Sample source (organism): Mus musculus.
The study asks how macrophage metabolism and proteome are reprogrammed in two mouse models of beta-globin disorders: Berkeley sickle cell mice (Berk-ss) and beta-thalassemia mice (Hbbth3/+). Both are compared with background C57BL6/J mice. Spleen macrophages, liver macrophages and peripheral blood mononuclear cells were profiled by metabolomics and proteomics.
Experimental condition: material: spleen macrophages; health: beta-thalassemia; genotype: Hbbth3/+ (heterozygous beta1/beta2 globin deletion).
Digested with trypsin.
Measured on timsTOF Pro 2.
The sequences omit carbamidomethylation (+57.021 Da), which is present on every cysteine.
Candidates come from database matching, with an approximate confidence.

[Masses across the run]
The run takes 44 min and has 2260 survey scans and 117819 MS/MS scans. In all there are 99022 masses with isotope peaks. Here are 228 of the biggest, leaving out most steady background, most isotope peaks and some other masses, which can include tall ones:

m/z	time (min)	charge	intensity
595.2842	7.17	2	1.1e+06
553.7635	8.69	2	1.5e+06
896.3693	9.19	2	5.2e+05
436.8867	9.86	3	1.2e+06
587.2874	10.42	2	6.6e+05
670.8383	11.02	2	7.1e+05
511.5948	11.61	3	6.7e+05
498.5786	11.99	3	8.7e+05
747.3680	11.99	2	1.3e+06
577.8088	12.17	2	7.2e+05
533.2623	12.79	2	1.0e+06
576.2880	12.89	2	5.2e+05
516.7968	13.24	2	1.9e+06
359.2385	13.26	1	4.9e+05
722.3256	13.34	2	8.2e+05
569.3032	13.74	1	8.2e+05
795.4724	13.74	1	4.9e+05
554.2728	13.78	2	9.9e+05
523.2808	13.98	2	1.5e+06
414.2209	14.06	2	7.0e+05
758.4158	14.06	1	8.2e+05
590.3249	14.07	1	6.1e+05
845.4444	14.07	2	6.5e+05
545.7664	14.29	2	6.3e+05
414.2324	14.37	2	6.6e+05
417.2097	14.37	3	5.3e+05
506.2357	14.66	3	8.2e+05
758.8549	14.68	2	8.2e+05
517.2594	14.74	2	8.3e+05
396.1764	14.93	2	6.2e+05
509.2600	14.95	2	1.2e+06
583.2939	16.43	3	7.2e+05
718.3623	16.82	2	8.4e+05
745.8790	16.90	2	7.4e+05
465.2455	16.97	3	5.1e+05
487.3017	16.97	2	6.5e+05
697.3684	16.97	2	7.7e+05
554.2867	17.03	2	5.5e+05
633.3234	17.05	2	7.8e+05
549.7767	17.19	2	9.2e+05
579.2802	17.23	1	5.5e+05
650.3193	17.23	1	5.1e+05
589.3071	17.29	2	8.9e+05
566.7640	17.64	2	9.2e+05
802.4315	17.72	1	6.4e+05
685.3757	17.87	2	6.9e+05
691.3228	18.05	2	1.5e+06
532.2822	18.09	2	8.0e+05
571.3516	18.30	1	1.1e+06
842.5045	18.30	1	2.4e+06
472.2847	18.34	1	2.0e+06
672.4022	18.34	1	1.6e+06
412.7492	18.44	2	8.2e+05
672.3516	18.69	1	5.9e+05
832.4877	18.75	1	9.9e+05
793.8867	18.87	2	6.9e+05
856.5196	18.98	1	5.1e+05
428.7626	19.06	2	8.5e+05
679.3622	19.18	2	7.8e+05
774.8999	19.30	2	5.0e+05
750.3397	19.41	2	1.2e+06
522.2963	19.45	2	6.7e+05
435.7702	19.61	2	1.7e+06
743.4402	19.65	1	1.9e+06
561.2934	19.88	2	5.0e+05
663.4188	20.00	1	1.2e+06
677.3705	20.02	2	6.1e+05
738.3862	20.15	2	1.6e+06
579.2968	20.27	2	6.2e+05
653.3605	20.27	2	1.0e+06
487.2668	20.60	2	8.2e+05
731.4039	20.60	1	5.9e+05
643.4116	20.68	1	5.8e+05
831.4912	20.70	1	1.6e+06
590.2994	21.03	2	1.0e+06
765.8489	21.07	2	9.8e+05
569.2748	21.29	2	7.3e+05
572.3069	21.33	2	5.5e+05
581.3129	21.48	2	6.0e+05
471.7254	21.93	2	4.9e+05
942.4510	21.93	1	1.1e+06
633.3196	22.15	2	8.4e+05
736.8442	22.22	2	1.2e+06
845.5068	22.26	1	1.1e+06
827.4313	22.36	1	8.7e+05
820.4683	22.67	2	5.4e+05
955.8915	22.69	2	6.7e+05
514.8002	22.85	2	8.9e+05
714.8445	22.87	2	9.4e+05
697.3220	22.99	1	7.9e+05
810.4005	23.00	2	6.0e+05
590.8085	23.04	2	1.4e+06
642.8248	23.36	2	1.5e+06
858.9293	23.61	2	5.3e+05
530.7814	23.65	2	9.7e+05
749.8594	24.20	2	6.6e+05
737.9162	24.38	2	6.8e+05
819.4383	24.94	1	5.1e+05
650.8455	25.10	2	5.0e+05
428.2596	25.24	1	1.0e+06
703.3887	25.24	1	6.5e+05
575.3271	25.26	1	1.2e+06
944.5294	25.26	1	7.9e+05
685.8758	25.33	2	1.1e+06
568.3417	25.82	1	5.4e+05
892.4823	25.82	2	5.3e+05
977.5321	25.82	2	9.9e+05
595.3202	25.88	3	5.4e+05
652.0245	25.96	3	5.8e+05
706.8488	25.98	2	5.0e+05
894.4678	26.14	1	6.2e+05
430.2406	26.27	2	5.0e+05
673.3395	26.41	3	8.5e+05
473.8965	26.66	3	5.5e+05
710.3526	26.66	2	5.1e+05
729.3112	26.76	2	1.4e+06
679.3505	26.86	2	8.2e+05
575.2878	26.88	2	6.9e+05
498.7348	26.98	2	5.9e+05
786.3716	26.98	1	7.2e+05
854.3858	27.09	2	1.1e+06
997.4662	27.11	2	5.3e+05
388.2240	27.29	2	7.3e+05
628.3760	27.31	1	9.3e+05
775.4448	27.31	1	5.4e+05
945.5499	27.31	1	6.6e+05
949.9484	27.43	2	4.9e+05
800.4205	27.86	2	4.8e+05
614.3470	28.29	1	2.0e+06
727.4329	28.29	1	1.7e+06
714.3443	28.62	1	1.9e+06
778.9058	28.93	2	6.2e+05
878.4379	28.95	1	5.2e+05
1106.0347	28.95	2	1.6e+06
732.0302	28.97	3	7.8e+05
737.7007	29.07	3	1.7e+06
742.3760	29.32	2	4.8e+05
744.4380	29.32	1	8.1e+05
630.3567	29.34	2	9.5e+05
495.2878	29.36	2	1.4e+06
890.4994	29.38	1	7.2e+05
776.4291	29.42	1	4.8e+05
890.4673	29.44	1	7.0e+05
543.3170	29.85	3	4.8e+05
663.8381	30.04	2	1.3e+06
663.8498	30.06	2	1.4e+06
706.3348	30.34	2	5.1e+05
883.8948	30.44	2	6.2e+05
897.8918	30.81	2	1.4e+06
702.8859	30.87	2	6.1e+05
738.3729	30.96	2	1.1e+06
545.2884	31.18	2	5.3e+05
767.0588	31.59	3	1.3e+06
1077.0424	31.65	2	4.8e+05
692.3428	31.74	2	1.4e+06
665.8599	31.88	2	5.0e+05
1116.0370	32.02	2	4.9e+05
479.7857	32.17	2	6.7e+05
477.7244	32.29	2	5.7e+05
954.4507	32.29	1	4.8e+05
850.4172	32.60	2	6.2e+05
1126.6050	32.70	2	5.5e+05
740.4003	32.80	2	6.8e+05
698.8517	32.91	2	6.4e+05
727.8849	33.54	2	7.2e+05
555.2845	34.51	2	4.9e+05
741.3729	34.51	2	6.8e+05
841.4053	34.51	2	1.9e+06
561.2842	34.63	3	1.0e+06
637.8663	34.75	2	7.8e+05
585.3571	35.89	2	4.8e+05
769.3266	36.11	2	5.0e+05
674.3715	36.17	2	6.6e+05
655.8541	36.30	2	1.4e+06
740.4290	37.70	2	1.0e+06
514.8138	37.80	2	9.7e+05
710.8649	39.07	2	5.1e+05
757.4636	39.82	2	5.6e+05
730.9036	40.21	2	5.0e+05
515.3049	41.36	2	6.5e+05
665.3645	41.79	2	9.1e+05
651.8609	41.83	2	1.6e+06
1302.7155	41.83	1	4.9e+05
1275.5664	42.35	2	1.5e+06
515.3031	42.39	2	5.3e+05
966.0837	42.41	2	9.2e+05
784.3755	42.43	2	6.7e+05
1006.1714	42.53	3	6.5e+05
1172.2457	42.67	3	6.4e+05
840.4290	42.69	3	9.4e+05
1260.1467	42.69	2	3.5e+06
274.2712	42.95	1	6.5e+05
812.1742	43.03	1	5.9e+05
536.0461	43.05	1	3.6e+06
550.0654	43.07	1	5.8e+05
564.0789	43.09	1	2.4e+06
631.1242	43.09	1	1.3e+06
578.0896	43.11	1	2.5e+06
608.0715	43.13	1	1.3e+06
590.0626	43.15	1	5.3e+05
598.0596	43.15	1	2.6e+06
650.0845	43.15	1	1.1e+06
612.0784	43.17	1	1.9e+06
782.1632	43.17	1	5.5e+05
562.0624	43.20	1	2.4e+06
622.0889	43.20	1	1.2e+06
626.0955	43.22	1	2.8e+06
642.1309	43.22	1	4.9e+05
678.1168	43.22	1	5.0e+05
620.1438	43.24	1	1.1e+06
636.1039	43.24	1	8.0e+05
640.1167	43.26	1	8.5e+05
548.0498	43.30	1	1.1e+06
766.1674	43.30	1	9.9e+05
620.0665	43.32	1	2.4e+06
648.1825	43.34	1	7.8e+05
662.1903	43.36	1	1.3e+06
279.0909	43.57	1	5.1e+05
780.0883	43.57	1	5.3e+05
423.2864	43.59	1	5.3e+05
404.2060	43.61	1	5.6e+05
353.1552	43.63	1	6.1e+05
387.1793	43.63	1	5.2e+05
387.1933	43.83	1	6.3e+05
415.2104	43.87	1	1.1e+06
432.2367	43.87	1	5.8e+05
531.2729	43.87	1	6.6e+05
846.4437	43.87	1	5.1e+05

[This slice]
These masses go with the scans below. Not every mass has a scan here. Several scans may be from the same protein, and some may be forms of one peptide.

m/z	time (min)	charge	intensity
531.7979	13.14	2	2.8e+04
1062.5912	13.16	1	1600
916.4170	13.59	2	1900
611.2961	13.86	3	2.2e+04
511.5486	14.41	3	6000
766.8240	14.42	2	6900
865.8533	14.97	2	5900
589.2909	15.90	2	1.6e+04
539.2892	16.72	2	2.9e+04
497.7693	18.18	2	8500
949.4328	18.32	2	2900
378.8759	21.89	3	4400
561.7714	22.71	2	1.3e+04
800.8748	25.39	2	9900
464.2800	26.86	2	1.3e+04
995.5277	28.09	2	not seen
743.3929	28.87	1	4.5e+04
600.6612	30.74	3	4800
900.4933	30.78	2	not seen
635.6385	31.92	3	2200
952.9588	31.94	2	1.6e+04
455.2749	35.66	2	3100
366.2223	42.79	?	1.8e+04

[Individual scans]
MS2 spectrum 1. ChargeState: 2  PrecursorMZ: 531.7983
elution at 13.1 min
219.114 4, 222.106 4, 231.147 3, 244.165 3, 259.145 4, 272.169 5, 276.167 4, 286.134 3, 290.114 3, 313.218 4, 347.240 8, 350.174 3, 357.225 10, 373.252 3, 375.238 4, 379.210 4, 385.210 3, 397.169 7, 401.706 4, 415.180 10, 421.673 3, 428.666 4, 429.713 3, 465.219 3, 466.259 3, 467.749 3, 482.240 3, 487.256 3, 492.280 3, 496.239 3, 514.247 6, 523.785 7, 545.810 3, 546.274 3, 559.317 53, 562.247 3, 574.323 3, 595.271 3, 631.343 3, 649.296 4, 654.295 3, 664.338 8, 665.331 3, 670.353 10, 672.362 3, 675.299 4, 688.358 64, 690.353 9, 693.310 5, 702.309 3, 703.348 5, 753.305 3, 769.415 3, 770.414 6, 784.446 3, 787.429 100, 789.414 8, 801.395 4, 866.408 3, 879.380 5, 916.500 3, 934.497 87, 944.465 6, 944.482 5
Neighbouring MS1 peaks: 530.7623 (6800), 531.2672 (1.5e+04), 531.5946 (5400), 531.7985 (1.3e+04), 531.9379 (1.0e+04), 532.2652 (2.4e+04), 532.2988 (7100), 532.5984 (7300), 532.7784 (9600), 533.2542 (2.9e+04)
Match: KFVEGEVVR (confident)
Source protein: Delta(14)-sterol reductase LBR (Lbr, Q3U9G9)
Marked peaks:
373.25	y3
559.32	y5
688.36	y6
787.43	y7
934.50	y8
467.75	y8 2+
276.17	b2
375.24	b3
690.35	b6
789.41	b7
670.35	y6-H2O
769.42	y7-H2O
770.41	y7-NH3
385.21	y7-H2O 2+
916.50	y8-H2O
259.15	b2-NH3
357.23	b3-H2O
487.26	b4-NH3
347.24	a3
415.18	internal VEGE

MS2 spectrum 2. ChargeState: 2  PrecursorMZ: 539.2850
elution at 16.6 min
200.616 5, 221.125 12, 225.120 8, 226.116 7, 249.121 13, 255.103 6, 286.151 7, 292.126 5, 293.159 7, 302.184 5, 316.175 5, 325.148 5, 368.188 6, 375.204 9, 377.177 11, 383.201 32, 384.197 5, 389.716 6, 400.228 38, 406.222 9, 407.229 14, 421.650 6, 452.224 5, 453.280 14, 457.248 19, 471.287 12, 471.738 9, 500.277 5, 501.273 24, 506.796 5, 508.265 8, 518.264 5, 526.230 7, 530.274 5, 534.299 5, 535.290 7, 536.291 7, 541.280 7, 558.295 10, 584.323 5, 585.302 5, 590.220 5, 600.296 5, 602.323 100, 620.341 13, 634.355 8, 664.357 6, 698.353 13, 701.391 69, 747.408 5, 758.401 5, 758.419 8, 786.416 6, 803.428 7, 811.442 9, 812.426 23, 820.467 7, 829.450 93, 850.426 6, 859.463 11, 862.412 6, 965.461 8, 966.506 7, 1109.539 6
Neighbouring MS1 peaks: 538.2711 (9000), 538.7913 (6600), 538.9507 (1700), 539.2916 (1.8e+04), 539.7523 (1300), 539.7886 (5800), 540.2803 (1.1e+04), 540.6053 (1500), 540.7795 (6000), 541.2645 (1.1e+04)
Match: TFQVTTPQR (confident)
Source protein: Delta(14)-sterol reductase LBR (Lbr, Q3U9G9)
Marked peaks:
400.23	y3
501.27	y4
602.32	y5
701.39	y6
829.45	y7
249.12	b2
377.18	b3
286.15	y2-NH3
383.20	y3-NH3
585.30	y5-NH3
811.44	y7-H2O
812.43	y7-NH3
406.22	y7-H2O 2+
221.13	a2
530.27	parent-H2O 2+
226.12	internal PQ

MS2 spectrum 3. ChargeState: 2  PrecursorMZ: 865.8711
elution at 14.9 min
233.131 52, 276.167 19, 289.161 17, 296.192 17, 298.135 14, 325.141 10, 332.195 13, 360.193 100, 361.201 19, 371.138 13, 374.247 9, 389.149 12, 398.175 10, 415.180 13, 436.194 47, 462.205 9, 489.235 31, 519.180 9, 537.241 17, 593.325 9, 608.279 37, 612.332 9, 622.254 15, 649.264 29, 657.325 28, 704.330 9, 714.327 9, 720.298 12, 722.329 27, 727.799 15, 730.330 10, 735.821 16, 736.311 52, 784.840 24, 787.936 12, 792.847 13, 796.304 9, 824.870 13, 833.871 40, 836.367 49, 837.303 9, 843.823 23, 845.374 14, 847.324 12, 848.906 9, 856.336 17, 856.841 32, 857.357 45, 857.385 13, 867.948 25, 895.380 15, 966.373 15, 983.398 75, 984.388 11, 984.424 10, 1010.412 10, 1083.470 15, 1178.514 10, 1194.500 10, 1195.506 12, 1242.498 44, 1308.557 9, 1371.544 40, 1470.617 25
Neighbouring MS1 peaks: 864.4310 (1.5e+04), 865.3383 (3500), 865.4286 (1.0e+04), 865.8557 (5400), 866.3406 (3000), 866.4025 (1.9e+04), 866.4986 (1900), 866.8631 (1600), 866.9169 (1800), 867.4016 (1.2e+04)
Match: M[+15.9949]IVECVM[+15.9949]NNATCTR (confident)
Source protein: Fatty acid-binding protein 5 (Fabp5, Q05816)
Marked peaks:
276.17	y2
436.19	y3
537.24	y4
608.28	y5
722.33	y6
836.37	y7
983.40	y8
1242.50	y10
1371.54	y11
1470.62	y12
735.82	y12 2+
360.19	b3
489.24	b4
649.26	b5
895.38	b7
1194.50	b10
966.37	y8-NH3
730.33	b6-H2O
233.13	a2
332.20	a3
833.87	parent-CH4SO 2+
857.36	parent-NH3 2+
371.14	internal VEC-H2O
389.15	internal VEC
1195.51	b10 13C

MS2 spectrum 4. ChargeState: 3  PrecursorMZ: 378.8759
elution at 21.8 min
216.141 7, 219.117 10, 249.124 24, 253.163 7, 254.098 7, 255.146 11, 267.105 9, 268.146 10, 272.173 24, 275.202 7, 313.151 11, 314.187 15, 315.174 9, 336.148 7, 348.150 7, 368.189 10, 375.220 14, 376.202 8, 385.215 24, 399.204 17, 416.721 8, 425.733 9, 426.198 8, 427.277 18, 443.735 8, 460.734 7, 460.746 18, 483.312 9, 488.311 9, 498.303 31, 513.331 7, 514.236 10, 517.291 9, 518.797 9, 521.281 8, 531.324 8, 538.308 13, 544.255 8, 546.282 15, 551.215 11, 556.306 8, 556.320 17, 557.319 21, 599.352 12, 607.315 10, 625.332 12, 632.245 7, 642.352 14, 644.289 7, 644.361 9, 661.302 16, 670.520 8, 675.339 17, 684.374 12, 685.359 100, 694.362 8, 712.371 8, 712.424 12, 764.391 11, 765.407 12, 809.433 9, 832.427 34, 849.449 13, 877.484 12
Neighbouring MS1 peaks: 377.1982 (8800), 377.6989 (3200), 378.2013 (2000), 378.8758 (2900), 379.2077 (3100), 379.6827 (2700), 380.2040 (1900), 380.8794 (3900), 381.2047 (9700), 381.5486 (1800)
Match: TLAFEELRR (tentative)
Source protein: Eukaryotic translation initiation factor 4 gamma 1 (Eif4g1, Q6NZJ6), if the peptide is right
Marked peaks:
849.45	y6
460.75	y7 2+
517.29	y8 2+
427.28	y3-NH3
556.32	y4-NH3
684.37	y5-H2O
685.36	y5-NH3
832.43	y6-NH3
416.72	y6-NH3 2+

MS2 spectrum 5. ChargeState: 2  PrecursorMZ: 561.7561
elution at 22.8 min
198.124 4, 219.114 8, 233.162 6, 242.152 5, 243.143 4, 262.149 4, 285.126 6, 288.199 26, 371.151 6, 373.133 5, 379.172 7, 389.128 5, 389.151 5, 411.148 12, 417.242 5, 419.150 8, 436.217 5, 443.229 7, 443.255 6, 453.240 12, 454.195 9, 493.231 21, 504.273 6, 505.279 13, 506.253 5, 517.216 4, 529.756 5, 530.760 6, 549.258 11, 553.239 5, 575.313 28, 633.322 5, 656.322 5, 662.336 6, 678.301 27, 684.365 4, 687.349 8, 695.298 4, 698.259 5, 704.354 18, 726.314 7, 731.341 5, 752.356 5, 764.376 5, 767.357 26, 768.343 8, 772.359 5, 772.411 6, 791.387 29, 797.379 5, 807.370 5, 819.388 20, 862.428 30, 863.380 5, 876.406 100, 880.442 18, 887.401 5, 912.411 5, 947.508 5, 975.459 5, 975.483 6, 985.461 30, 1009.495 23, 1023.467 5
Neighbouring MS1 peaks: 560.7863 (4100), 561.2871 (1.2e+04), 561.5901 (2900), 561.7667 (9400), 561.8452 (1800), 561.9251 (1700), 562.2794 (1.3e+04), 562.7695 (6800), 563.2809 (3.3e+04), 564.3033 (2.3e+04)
Match: M[+15.9949]VGDEASELR (confident)
Source protein: Actin-related protein 2 (Actr2, P61161)
Marked peaks:
288.20	y2
417.24	y3
504.27	y4
575.31	y5
704.35	y6
819.39	y7
876.41	y8
975.48	y9
219.11	a2
529.76	parent-CH4SO 2+
553.24	parent-NH3 2+
373.13	internal GDEA

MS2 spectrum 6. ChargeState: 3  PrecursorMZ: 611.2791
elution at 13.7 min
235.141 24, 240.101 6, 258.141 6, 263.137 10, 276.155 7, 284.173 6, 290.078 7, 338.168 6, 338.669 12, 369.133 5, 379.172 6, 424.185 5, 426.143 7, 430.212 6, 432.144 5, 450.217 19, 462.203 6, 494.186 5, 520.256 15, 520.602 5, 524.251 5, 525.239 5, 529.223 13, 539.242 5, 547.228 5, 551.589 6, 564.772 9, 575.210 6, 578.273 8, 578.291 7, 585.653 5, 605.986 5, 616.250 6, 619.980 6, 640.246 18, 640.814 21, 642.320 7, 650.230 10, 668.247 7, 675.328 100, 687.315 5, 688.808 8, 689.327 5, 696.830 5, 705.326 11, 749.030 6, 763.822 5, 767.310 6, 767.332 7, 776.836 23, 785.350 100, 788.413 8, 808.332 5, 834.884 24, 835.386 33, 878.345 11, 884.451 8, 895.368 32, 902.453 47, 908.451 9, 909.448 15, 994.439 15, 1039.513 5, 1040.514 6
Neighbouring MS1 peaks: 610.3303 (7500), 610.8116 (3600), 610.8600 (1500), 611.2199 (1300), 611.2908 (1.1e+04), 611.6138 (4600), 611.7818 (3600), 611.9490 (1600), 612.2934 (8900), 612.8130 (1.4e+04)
Match: YVCEGPSHGGLPGASSEK (confident)
Source protein: Nuclear factor NF-kappa-B p105 subunit (Nfkb1, P25799)
Marked peaks:
276.16	y2
450.22	y4
578.27	y6
675.33	y7
338.17	y7 2+
788.41	y8
902.45	y10
1039.51	y11
520.26	y11 2+
640.81	y14 2+
785.35	y16 2+
834.88	y17 2+
263.14	b2
258.14	y2-H2O
884.45	y10-H2O
776.84	y16-NH3 2+
235.14	a2
290.08	internal CE
379.17	internal GPSH
529.22	internal PGASSE
835.39	y17 2+ 13C
1040.51	y11 13C

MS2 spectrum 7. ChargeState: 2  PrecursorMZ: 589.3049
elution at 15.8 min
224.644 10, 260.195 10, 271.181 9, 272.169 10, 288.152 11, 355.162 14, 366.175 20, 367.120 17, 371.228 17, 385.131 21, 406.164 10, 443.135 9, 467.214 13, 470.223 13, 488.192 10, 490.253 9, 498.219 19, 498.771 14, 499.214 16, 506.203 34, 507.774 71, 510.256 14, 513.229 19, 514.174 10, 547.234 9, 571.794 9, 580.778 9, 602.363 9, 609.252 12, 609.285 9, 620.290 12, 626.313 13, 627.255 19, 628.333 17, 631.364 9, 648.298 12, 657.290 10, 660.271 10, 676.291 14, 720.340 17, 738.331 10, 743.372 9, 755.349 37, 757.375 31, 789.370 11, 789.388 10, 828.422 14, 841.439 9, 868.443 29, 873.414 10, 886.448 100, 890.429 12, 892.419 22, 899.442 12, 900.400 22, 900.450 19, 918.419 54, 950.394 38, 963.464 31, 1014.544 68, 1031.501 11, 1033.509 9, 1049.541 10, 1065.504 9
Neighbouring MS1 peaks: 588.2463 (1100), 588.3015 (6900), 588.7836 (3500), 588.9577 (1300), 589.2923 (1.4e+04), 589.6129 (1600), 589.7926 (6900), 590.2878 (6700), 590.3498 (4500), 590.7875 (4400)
Match: YKDGT[-18.0106]ELELK (tentative); alternatively YKD[-18.0106]GTELELK (tentative)
The site of the modification is ambiguous.
Source protein: Delta(14)-sterol reductase LBR (Lbr, Q3U9G9)
Marked peaks (top candidate):
260.20	y2
631.36	y5
886.45	y8
1014.54	y9
507.77	y9 2+
676.29	b6
789.37	b7
918.42	b8
1031.50	b9
371.23	y3-H2O
868.44	y8-H2O
498.77	y9-H2O 2+
900.40	b8-H2O
648.30	a6
385.13	internal DGT[-18.0106]E

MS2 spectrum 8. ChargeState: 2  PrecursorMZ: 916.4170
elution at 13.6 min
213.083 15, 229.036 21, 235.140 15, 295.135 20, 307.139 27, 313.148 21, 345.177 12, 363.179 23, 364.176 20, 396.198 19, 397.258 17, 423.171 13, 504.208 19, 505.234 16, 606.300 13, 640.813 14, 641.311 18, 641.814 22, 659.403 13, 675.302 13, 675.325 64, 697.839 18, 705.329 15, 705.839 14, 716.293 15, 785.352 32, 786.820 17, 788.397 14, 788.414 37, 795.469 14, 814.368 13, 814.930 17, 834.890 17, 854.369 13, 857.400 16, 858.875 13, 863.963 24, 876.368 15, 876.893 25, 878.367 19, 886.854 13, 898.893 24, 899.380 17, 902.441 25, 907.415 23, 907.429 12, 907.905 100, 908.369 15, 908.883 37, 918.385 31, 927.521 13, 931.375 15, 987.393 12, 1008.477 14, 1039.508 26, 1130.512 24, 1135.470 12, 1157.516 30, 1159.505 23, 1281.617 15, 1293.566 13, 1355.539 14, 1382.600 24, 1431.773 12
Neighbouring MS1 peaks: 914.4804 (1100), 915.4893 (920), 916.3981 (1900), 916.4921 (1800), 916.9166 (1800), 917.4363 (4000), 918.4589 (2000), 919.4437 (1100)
Same neutral mass as scan 6, in a different charge state and at about the same time. The peaks in common include that scan's y7, y8, y10, y11, y14 2+, y16 2+ and y17 2+.
Match: YVCEGPSHGGLPGASSEK (confident)
Source protein: Nuclear factor NF-kappa-B p105 subunit (Nfkb1, P25799)
Marked peaks:
675.33	y7
788.41	y8
902.44	y10
1039.51	y11
640.81	y14 2+
705.33	y15 2+
785.35	y16 2+
834.89	y17 2+
423.17	b3
987.39	b9
1157.52	b11
1382.60	b14
345.18	y3-H2O
1293.57	b13-H2O
235.14	a2
907.42	parent-H2O 2+
907.91	parent-NH3 2+
313.15	internal PGAS
641.31	y14 2+ 13C
641.81	y14 2+ 13C2

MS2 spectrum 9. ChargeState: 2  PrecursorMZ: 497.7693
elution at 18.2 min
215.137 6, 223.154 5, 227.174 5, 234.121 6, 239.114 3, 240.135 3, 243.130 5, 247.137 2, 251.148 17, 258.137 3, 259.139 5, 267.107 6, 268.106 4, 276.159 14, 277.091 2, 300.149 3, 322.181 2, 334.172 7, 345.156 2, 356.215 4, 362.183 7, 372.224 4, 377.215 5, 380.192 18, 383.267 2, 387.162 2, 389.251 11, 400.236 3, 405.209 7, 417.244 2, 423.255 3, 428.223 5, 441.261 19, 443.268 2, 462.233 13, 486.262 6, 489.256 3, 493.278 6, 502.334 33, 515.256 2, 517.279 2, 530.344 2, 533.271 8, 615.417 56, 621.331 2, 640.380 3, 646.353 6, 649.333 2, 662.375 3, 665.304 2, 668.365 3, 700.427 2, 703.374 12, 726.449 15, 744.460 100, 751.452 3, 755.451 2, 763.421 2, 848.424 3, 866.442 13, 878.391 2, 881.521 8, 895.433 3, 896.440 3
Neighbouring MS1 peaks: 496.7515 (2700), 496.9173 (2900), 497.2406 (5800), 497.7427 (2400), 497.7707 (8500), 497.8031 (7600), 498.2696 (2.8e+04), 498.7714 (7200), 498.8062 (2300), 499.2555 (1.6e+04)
Match: KYGLAWEK (fairly confident)
Source protein: Delta(14)-sterol reductase LBR (Lbr, Q3U9G9)
Marked peaks:
462.23	y3
533.27	y4
646.35	y5
703.37	y6
866.44	y7
848.42	b7
515.26	y4-H2O
258.14	y4-H2O 2+
489.26	parent-NH3 2+
Further peaks fit a co-eluting peptide: LHELIITR, 2+, precursor 497.80. Ions: b2 251.15, b3 380.19, y3 389.25, b4 493.28, y4 502.33, y5 615.42, y6 744.46, y7 881.52

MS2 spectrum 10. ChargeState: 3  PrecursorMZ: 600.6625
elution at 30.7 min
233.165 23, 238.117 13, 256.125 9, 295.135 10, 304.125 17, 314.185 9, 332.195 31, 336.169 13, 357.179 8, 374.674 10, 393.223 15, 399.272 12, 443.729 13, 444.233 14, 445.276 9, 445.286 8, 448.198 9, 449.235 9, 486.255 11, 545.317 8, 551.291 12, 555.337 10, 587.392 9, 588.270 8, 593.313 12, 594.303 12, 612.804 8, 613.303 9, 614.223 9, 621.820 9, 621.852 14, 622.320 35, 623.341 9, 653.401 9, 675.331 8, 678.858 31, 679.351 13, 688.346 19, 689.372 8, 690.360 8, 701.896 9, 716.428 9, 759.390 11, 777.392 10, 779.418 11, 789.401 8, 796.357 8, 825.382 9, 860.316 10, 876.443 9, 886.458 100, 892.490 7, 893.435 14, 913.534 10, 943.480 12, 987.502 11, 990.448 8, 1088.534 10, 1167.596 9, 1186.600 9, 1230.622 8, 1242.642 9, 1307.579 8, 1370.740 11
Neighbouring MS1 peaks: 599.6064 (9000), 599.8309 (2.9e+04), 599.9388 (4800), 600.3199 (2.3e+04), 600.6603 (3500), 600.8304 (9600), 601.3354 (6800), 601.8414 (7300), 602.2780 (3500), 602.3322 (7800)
Match: ALFIIGPTTPTHTGAFR (confident)
Source protein: Paired immunoglobulin-like receptor B (Pirb, P97484)
Marked peaks:
393.22	y3
551.29	y5
688.35	y6
789.40	y7
886.46	y8
443.73	y8 2+
987.50	y9
1088.53	y10
593.31	y11 2+
1242.64	y12
621.82	y12 2+
332.20	b3
445.29	b4
336.17	y6-NH3 2+
1167.60	y11-H2O
612.80	y12-H2O 2+
613.30	y12-NH3 2+
314.19	b3-H2O
357.18	internal GPTT
444.23	y8 2+ 13C

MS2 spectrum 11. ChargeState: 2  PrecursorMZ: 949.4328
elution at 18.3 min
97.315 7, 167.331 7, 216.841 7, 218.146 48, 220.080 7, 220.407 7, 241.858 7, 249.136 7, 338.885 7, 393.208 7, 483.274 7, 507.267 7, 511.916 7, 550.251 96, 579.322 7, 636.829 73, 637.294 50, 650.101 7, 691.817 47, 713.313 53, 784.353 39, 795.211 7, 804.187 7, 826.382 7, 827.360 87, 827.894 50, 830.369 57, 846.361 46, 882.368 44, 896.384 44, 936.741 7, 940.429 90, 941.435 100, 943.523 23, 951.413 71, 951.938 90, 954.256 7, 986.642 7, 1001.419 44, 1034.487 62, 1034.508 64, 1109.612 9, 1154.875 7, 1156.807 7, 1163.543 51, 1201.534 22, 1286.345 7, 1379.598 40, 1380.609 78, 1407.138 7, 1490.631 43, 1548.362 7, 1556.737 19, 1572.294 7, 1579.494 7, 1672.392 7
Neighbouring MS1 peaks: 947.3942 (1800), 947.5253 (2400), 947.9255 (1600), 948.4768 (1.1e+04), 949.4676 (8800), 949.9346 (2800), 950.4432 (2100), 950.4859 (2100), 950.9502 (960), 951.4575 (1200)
Match: FGNSLDTEHISSSGQYR (fairly confident)
Source protein: Paired immunoglobulin-like receptor B (Pirb, P97484)
Marked peaks:
784.35	y7
1034.51	y9
1163.54	y10
1379.60	y12
1001.42	b9
1201.53	b11
846.36	b8-H2O
940.43	parent-H2O 2+

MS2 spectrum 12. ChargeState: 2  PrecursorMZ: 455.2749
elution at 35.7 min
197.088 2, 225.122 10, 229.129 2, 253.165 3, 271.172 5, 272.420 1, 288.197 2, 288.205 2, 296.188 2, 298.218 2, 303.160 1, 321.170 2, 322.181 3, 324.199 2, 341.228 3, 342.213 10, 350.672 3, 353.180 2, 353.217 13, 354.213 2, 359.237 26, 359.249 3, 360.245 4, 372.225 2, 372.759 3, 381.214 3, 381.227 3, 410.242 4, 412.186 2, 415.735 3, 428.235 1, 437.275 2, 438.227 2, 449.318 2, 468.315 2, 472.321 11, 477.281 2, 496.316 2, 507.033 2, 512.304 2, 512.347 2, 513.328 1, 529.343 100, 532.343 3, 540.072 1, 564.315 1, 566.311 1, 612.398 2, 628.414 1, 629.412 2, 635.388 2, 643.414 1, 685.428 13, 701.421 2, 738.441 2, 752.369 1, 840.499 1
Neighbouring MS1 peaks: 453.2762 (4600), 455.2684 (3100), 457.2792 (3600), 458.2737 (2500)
Match: [-18.0106]-ELGVGLALR (leaning)
Source protein: Fatty acid-binding protein 5 (Fabp5, Q05816), if the peptide is right
Marked peaks:
288.21	y2
359.24	y3
472.32	y4
529.34	y5
628.41	y6
685.43	y7
225.12	b2
381.21	b4
438.23	b5
271.17	y2-NH3
341.23	y3-H2O
342.21	y3-NH3
353.22	a4

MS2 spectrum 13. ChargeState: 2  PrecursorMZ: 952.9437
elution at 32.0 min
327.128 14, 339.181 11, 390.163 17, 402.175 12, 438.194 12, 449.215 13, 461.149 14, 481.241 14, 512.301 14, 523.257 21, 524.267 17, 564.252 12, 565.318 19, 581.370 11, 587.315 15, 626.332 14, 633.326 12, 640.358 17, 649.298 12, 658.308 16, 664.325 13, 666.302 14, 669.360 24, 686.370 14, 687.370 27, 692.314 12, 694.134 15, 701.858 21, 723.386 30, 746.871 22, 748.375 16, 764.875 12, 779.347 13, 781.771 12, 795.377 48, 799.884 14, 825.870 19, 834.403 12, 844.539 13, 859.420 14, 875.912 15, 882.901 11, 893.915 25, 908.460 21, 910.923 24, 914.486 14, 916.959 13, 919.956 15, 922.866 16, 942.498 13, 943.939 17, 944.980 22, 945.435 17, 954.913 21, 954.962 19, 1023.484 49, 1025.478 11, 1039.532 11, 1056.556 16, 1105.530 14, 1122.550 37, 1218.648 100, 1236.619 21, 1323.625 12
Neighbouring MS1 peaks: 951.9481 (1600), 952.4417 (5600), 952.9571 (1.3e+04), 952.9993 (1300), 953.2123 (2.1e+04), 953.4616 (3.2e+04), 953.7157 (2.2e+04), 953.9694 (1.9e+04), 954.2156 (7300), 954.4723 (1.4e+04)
Match: AEFSFSNVDLSNAGQYR (fairly confident)
Source protein: Paired immunoglobulin-like receptor B (Pirb, P97484)
Marked peaks:
523.26	y4
795.38	y7
908.46	y8
1023.48	y9
1122.55	y10
1323.63	y12
449.22	y3-NH3
1105.53	y10-NH3
564.25	b5-H2O
943.94	parent-H2O 2+

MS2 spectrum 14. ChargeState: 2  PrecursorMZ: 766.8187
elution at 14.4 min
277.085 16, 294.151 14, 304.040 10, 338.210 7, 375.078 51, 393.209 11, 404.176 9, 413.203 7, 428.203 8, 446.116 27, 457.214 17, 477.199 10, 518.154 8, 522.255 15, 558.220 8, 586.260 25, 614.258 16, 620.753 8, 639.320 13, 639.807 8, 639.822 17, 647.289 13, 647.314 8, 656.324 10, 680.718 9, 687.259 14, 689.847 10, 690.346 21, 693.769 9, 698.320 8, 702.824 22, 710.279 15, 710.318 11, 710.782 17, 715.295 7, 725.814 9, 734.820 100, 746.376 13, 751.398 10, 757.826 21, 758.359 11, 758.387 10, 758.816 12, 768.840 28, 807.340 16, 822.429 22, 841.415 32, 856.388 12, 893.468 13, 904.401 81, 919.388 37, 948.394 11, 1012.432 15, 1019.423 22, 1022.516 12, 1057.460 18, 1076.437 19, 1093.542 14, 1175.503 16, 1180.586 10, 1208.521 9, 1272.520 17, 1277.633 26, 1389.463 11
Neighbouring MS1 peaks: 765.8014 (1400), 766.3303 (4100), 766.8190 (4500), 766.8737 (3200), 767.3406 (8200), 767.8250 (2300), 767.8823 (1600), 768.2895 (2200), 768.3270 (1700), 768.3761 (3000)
Match: LM[+15.9949]ESHGFEEYM[+15.9949]K (confident)
Source protein: Fatty acid-binding protein 5 (Fabp5, Q05816)
Marked peaks:
294.15	y2
457.21	y3
586.26	y4
715.30	y5
919.39	y7
1272.52	y10
710.28	y11 2+
477.20	b4
614.26	b5
1076.44	b9
693.77	b11 2+
522.26	y4-CH4SO
1208.52	y10-CH4SO
413.20	b4-CH4SO
1012.43	b9-CH4SO
1175.50	b10-CH4SO
734.82	parent-CH4SO 2+
757.83	parent-H2O 2+
710.78	y11 2+ 13C

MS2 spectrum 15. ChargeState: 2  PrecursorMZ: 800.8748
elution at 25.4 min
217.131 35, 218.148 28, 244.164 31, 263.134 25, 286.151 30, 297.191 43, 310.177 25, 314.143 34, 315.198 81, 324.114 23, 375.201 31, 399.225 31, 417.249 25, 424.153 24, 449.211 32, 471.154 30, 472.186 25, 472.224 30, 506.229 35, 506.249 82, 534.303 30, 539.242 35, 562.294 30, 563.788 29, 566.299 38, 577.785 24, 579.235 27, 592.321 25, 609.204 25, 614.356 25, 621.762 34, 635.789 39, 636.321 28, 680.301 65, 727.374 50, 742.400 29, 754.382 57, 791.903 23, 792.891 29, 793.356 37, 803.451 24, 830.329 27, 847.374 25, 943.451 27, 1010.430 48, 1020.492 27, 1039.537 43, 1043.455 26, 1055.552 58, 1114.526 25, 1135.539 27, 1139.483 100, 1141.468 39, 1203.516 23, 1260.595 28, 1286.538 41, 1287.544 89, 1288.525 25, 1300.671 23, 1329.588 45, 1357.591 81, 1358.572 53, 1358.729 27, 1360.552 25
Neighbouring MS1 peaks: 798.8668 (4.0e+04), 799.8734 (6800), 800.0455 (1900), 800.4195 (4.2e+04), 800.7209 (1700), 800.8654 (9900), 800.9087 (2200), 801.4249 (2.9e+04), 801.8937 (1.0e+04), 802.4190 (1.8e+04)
Match: RWYPEDYEFAPK (confident)
Source protein: Oligoribonuclease, mitochondrial (Rexo2, Q9D8S4)
Marked peaks:
244.16	y2
315.20	y3
754.38	y6
506.25	b3
847.37	b6
1010.43	b7
1139.48	b8
1286.54	b9
1357.59	b10
297.19	y3-H2O
539.24	y9-H2O 2+
1329.59	a10

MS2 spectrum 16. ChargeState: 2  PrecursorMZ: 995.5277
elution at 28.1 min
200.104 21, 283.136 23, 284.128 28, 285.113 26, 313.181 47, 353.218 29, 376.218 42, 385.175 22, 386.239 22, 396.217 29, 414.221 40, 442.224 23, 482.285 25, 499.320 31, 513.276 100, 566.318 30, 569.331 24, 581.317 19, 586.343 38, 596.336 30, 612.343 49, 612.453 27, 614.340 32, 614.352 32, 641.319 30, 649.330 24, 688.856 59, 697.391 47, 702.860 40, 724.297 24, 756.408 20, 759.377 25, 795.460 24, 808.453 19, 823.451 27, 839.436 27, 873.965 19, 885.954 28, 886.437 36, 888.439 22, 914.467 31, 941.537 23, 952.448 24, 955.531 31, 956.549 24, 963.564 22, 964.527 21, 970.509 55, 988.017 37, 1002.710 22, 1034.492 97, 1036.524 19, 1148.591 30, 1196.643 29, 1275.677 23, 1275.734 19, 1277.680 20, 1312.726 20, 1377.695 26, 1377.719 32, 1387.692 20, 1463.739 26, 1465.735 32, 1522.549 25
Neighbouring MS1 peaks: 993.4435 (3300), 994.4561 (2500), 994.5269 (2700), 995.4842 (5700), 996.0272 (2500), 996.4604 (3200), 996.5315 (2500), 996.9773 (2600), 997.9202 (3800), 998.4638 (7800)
Match: LAQTLSTQLFQM[+15.9949]VHTQK (confident)
Source protein: Arfaptin-1 (Arfip1, G5E8V9)
Marked peaks:
376.22	y3
513.28	y4
612.34	y5
759.38	y6
1034.49	y8
688.86	y11 2+
1463.74	y12
839.44	y14 2+
313.18	b3
614.35	b6
956.55	b9
970.51	y8-CH4SO
396.22	b4-H2O
596.34	b6-H2O
697.39	b7-H2O

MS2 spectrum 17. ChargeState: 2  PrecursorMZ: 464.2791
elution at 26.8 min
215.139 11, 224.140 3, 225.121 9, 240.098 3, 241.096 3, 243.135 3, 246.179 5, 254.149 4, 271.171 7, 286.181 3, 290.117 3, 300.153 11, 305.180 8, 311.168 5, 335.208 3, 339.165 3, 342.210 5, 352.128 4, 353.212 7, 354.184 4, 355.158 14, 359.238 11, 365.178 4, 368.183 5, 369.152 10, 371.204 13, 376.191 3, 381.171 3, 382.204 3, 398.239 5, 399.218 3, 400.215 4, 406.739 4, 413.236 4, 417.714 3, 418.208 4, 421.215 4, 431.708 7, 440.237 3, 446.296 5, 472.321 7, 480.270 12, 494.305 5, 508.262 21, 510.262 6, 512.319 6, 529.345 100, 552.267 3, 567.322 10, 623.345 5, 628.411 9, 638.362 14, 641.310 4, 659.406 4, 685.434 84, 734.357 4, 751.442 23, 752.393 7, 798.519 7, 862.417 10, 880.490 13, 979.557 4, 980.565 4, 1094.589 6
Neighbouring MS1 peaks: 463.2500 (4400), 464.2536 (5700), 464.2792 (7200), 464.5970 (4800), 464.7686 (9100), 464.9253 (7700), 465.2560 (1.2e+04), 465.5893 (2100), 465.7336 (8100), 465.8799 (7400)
Match: ELGVGLALR (confident)
Source protein: Fatty acid-binding protein 5 (Fabp5, Q05816)
Marked peaks:
359.24	y3
472.32	y4
529.35	y5
628.41	y6
685.43	y7
798.52	y8
243.14	b2
300.15	b3
399.22	b4
271.17	y2-NH3
342.21	y3-NH3
512.32	y5-NH3
225.12	b2-H2O
215.14	a2

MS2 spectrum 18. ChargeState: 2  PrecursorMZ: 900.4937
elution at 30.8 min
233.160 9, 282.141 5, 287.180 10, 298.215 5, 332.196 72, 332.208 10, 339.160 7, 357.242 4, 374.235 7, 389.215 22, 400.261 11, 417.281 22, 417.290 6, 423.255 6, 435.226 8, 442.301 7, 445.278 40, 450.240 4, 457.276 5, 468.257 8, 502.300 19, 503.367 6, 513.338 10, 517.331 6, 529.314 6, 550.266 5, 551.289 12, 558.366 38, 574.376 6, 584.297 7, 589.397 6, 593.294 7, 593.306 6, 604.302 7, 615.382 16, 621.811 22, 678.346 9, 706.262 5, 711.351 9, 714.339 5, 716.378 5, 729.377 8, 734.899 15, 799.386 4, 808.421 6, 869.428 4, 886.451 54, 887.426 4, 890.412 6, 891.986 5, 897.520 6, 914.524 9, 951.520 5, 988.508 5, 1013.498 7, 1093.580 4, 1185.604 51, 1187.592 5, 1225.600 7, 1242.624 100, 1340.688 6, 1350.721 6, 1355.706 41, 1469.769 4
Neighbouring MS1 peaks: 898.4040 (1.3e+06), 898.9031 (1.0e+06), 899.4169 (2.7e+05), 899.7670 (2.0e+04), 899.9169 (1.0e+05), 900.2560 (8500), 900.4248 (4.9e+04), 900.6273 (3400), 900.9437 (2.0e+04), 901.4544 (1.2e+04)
The same neutral mass as scan 10, in a different charge state and at about the same time. The peaks in common include scan 10's b3, b4, y5, y8, y11 2+, y12 and y12 2+.
Match: ALFIIGPTTPTHTGAFR (confident)
Source protein: Paired immunoglobulin-like receptor B (Pirb, P97484)
Marked peaks:
450.24	y4
551.29	y5
886.45	y8
1185.60	y11
593.31	y11 2+
1242.62	y12
621.81	y12 2+
1355.71	y13
678.35	y13 2+
734.90	y14 2+
808.42	y15 2+
332.20	b3
445.28	b4
558.37	b5
615.38	b6
914.52	b9
1350.72	b13
869.43	y8-NH3
584.30	y11-H2O 2+
1225.60	y12-NH3
417.28	a4
891.99	parent-NH3 2+

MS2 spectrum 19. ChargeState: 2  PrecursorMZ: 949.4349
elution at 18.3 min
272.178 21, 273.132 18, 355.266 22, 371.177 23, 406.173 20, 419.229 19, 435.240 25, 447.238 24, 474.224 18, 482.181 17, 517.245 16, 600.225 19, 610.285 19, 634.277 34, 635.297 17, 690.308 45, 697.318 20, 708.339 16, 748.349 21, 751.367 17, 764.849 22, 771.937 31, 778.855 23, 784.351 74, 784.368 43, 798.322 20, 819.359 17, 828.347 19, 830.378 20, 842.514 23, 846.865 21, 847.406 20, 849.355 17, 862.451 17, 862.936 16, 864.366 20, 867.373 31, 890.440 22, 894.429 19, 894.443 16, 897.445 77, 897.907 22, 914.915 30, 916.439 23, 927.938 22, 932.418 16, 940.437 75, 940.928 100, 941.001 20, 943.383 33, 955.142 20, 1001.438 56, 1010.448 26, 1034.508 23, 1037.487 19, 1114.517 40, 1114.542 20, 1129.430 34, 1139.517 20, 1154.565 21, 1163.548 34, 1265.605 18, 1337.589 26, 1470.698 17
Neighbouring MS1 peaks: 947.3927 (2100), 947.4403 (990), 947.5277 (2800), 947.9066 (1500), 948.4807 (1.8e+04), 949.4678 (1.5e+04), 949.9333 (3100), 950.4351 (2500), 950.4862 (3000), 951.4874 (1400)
The same precursor as scan 11 and at about the same time. Shared peaks include scan 11's b9, y7, y9 and y10.
Match: FGNSLDTEHISSSGQYR (confident)
Source protein: Paired immunoglobulin-like receptor B (Pirb, P97484)
Marked peaks:
610.29	y5
697.32	y6
784.35	y7
897.45	y8
1034.51	y9
1163.55	y10
690.31	y12 2+
847.41	y15 2+
406.17	b4
634.28	b6
864.37	b8
1001.44	b9
1114.52	b10
867.37	y16-NH3 2+
940.44	parent-H2O 2+
940.93	parent-NH3 2+

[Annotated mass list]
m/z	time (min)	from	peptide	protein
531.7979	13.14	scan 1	KFVEGEVVR	Lbr
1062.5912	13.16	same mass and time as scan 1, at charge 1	KFVEGEVVR	Lbr
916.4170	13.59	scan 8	YVCEGPSHGGLPGASSEK	Nfkb1
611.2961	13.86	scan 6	YVCEGPSHGGLPGASSEK	Nfkb1
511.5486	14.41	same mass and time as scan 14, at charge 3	LM[+15.9949]ESHGFEEYM[+15.9949]K	Fabp5
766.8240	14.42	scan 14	LM[+15.9949]ESHGFEEYM[+15.9949]K	Fabp5
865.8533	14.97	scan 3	M[+15.9949]IVECVM[+15.9949]NNATCTR	Fabp5
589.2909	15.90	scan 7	YKDGT[-18.0106]ELELK (site uncertain)	Lbr
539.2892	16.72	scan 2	TFQVTTPQR	Lbr
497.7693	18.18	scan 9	KYGLAWEK	Lbr
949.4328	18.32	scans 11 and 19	FGNSLDTEHISSSGQYR	Pirb
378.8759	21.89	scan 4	TLAFEELRR (uncertain)	Eif4g1, if the peptide is right
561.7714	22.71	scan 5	M[+15.9949]VGDEASELR	Actr2
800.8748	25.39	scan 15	RWYPEDYEFAPK	Rexo2
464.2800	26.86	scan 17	ELGVGLALR	Fabp5
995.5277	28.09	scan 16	LAQTLSTQLFQM[+15.9949]VHTQK	Arfip1
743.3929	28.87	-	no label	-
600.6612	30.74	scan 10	ALFIIGPTTPTHTGAFR	Pirb
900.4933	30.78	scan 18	ALFIIGPTTPTHTGAFR	Pirb
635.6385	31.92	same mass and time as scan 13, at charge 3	AEFSFSNVDLSNAGQYR	Pirb
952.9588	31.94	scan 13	AEFSFSNVDLSNAGQYR	Pirb
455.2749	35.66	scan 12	[-18.0106]-ELGVGLALR (uncertain)	Fabp5, if the peptide is right
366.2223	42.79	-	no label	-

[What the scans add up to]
- Scans 1, 2, 7 and 9: 4 peptides of Delta(14)-sterol reductase LBR (Lbr, Q3U9G9). These scans cover residues 5-13, 41-50, 207-215 and 605-612 of its 626 residues.
- Scans 3, 14 and 17: 3 peptides of Fatty acid-binding protein 5 (Fabp5, Q05816). These scans cover residues 13-33 and 116-129 of its 135 residues. Scan 12 may belong here too.
- Scans 10, 11, 13, 18 and 19: 3 peptides of Paired immunoglobulin-like receptor B (Pirb, P97484). These scans cover residues 81-97 and 361-394 of its 841 residues.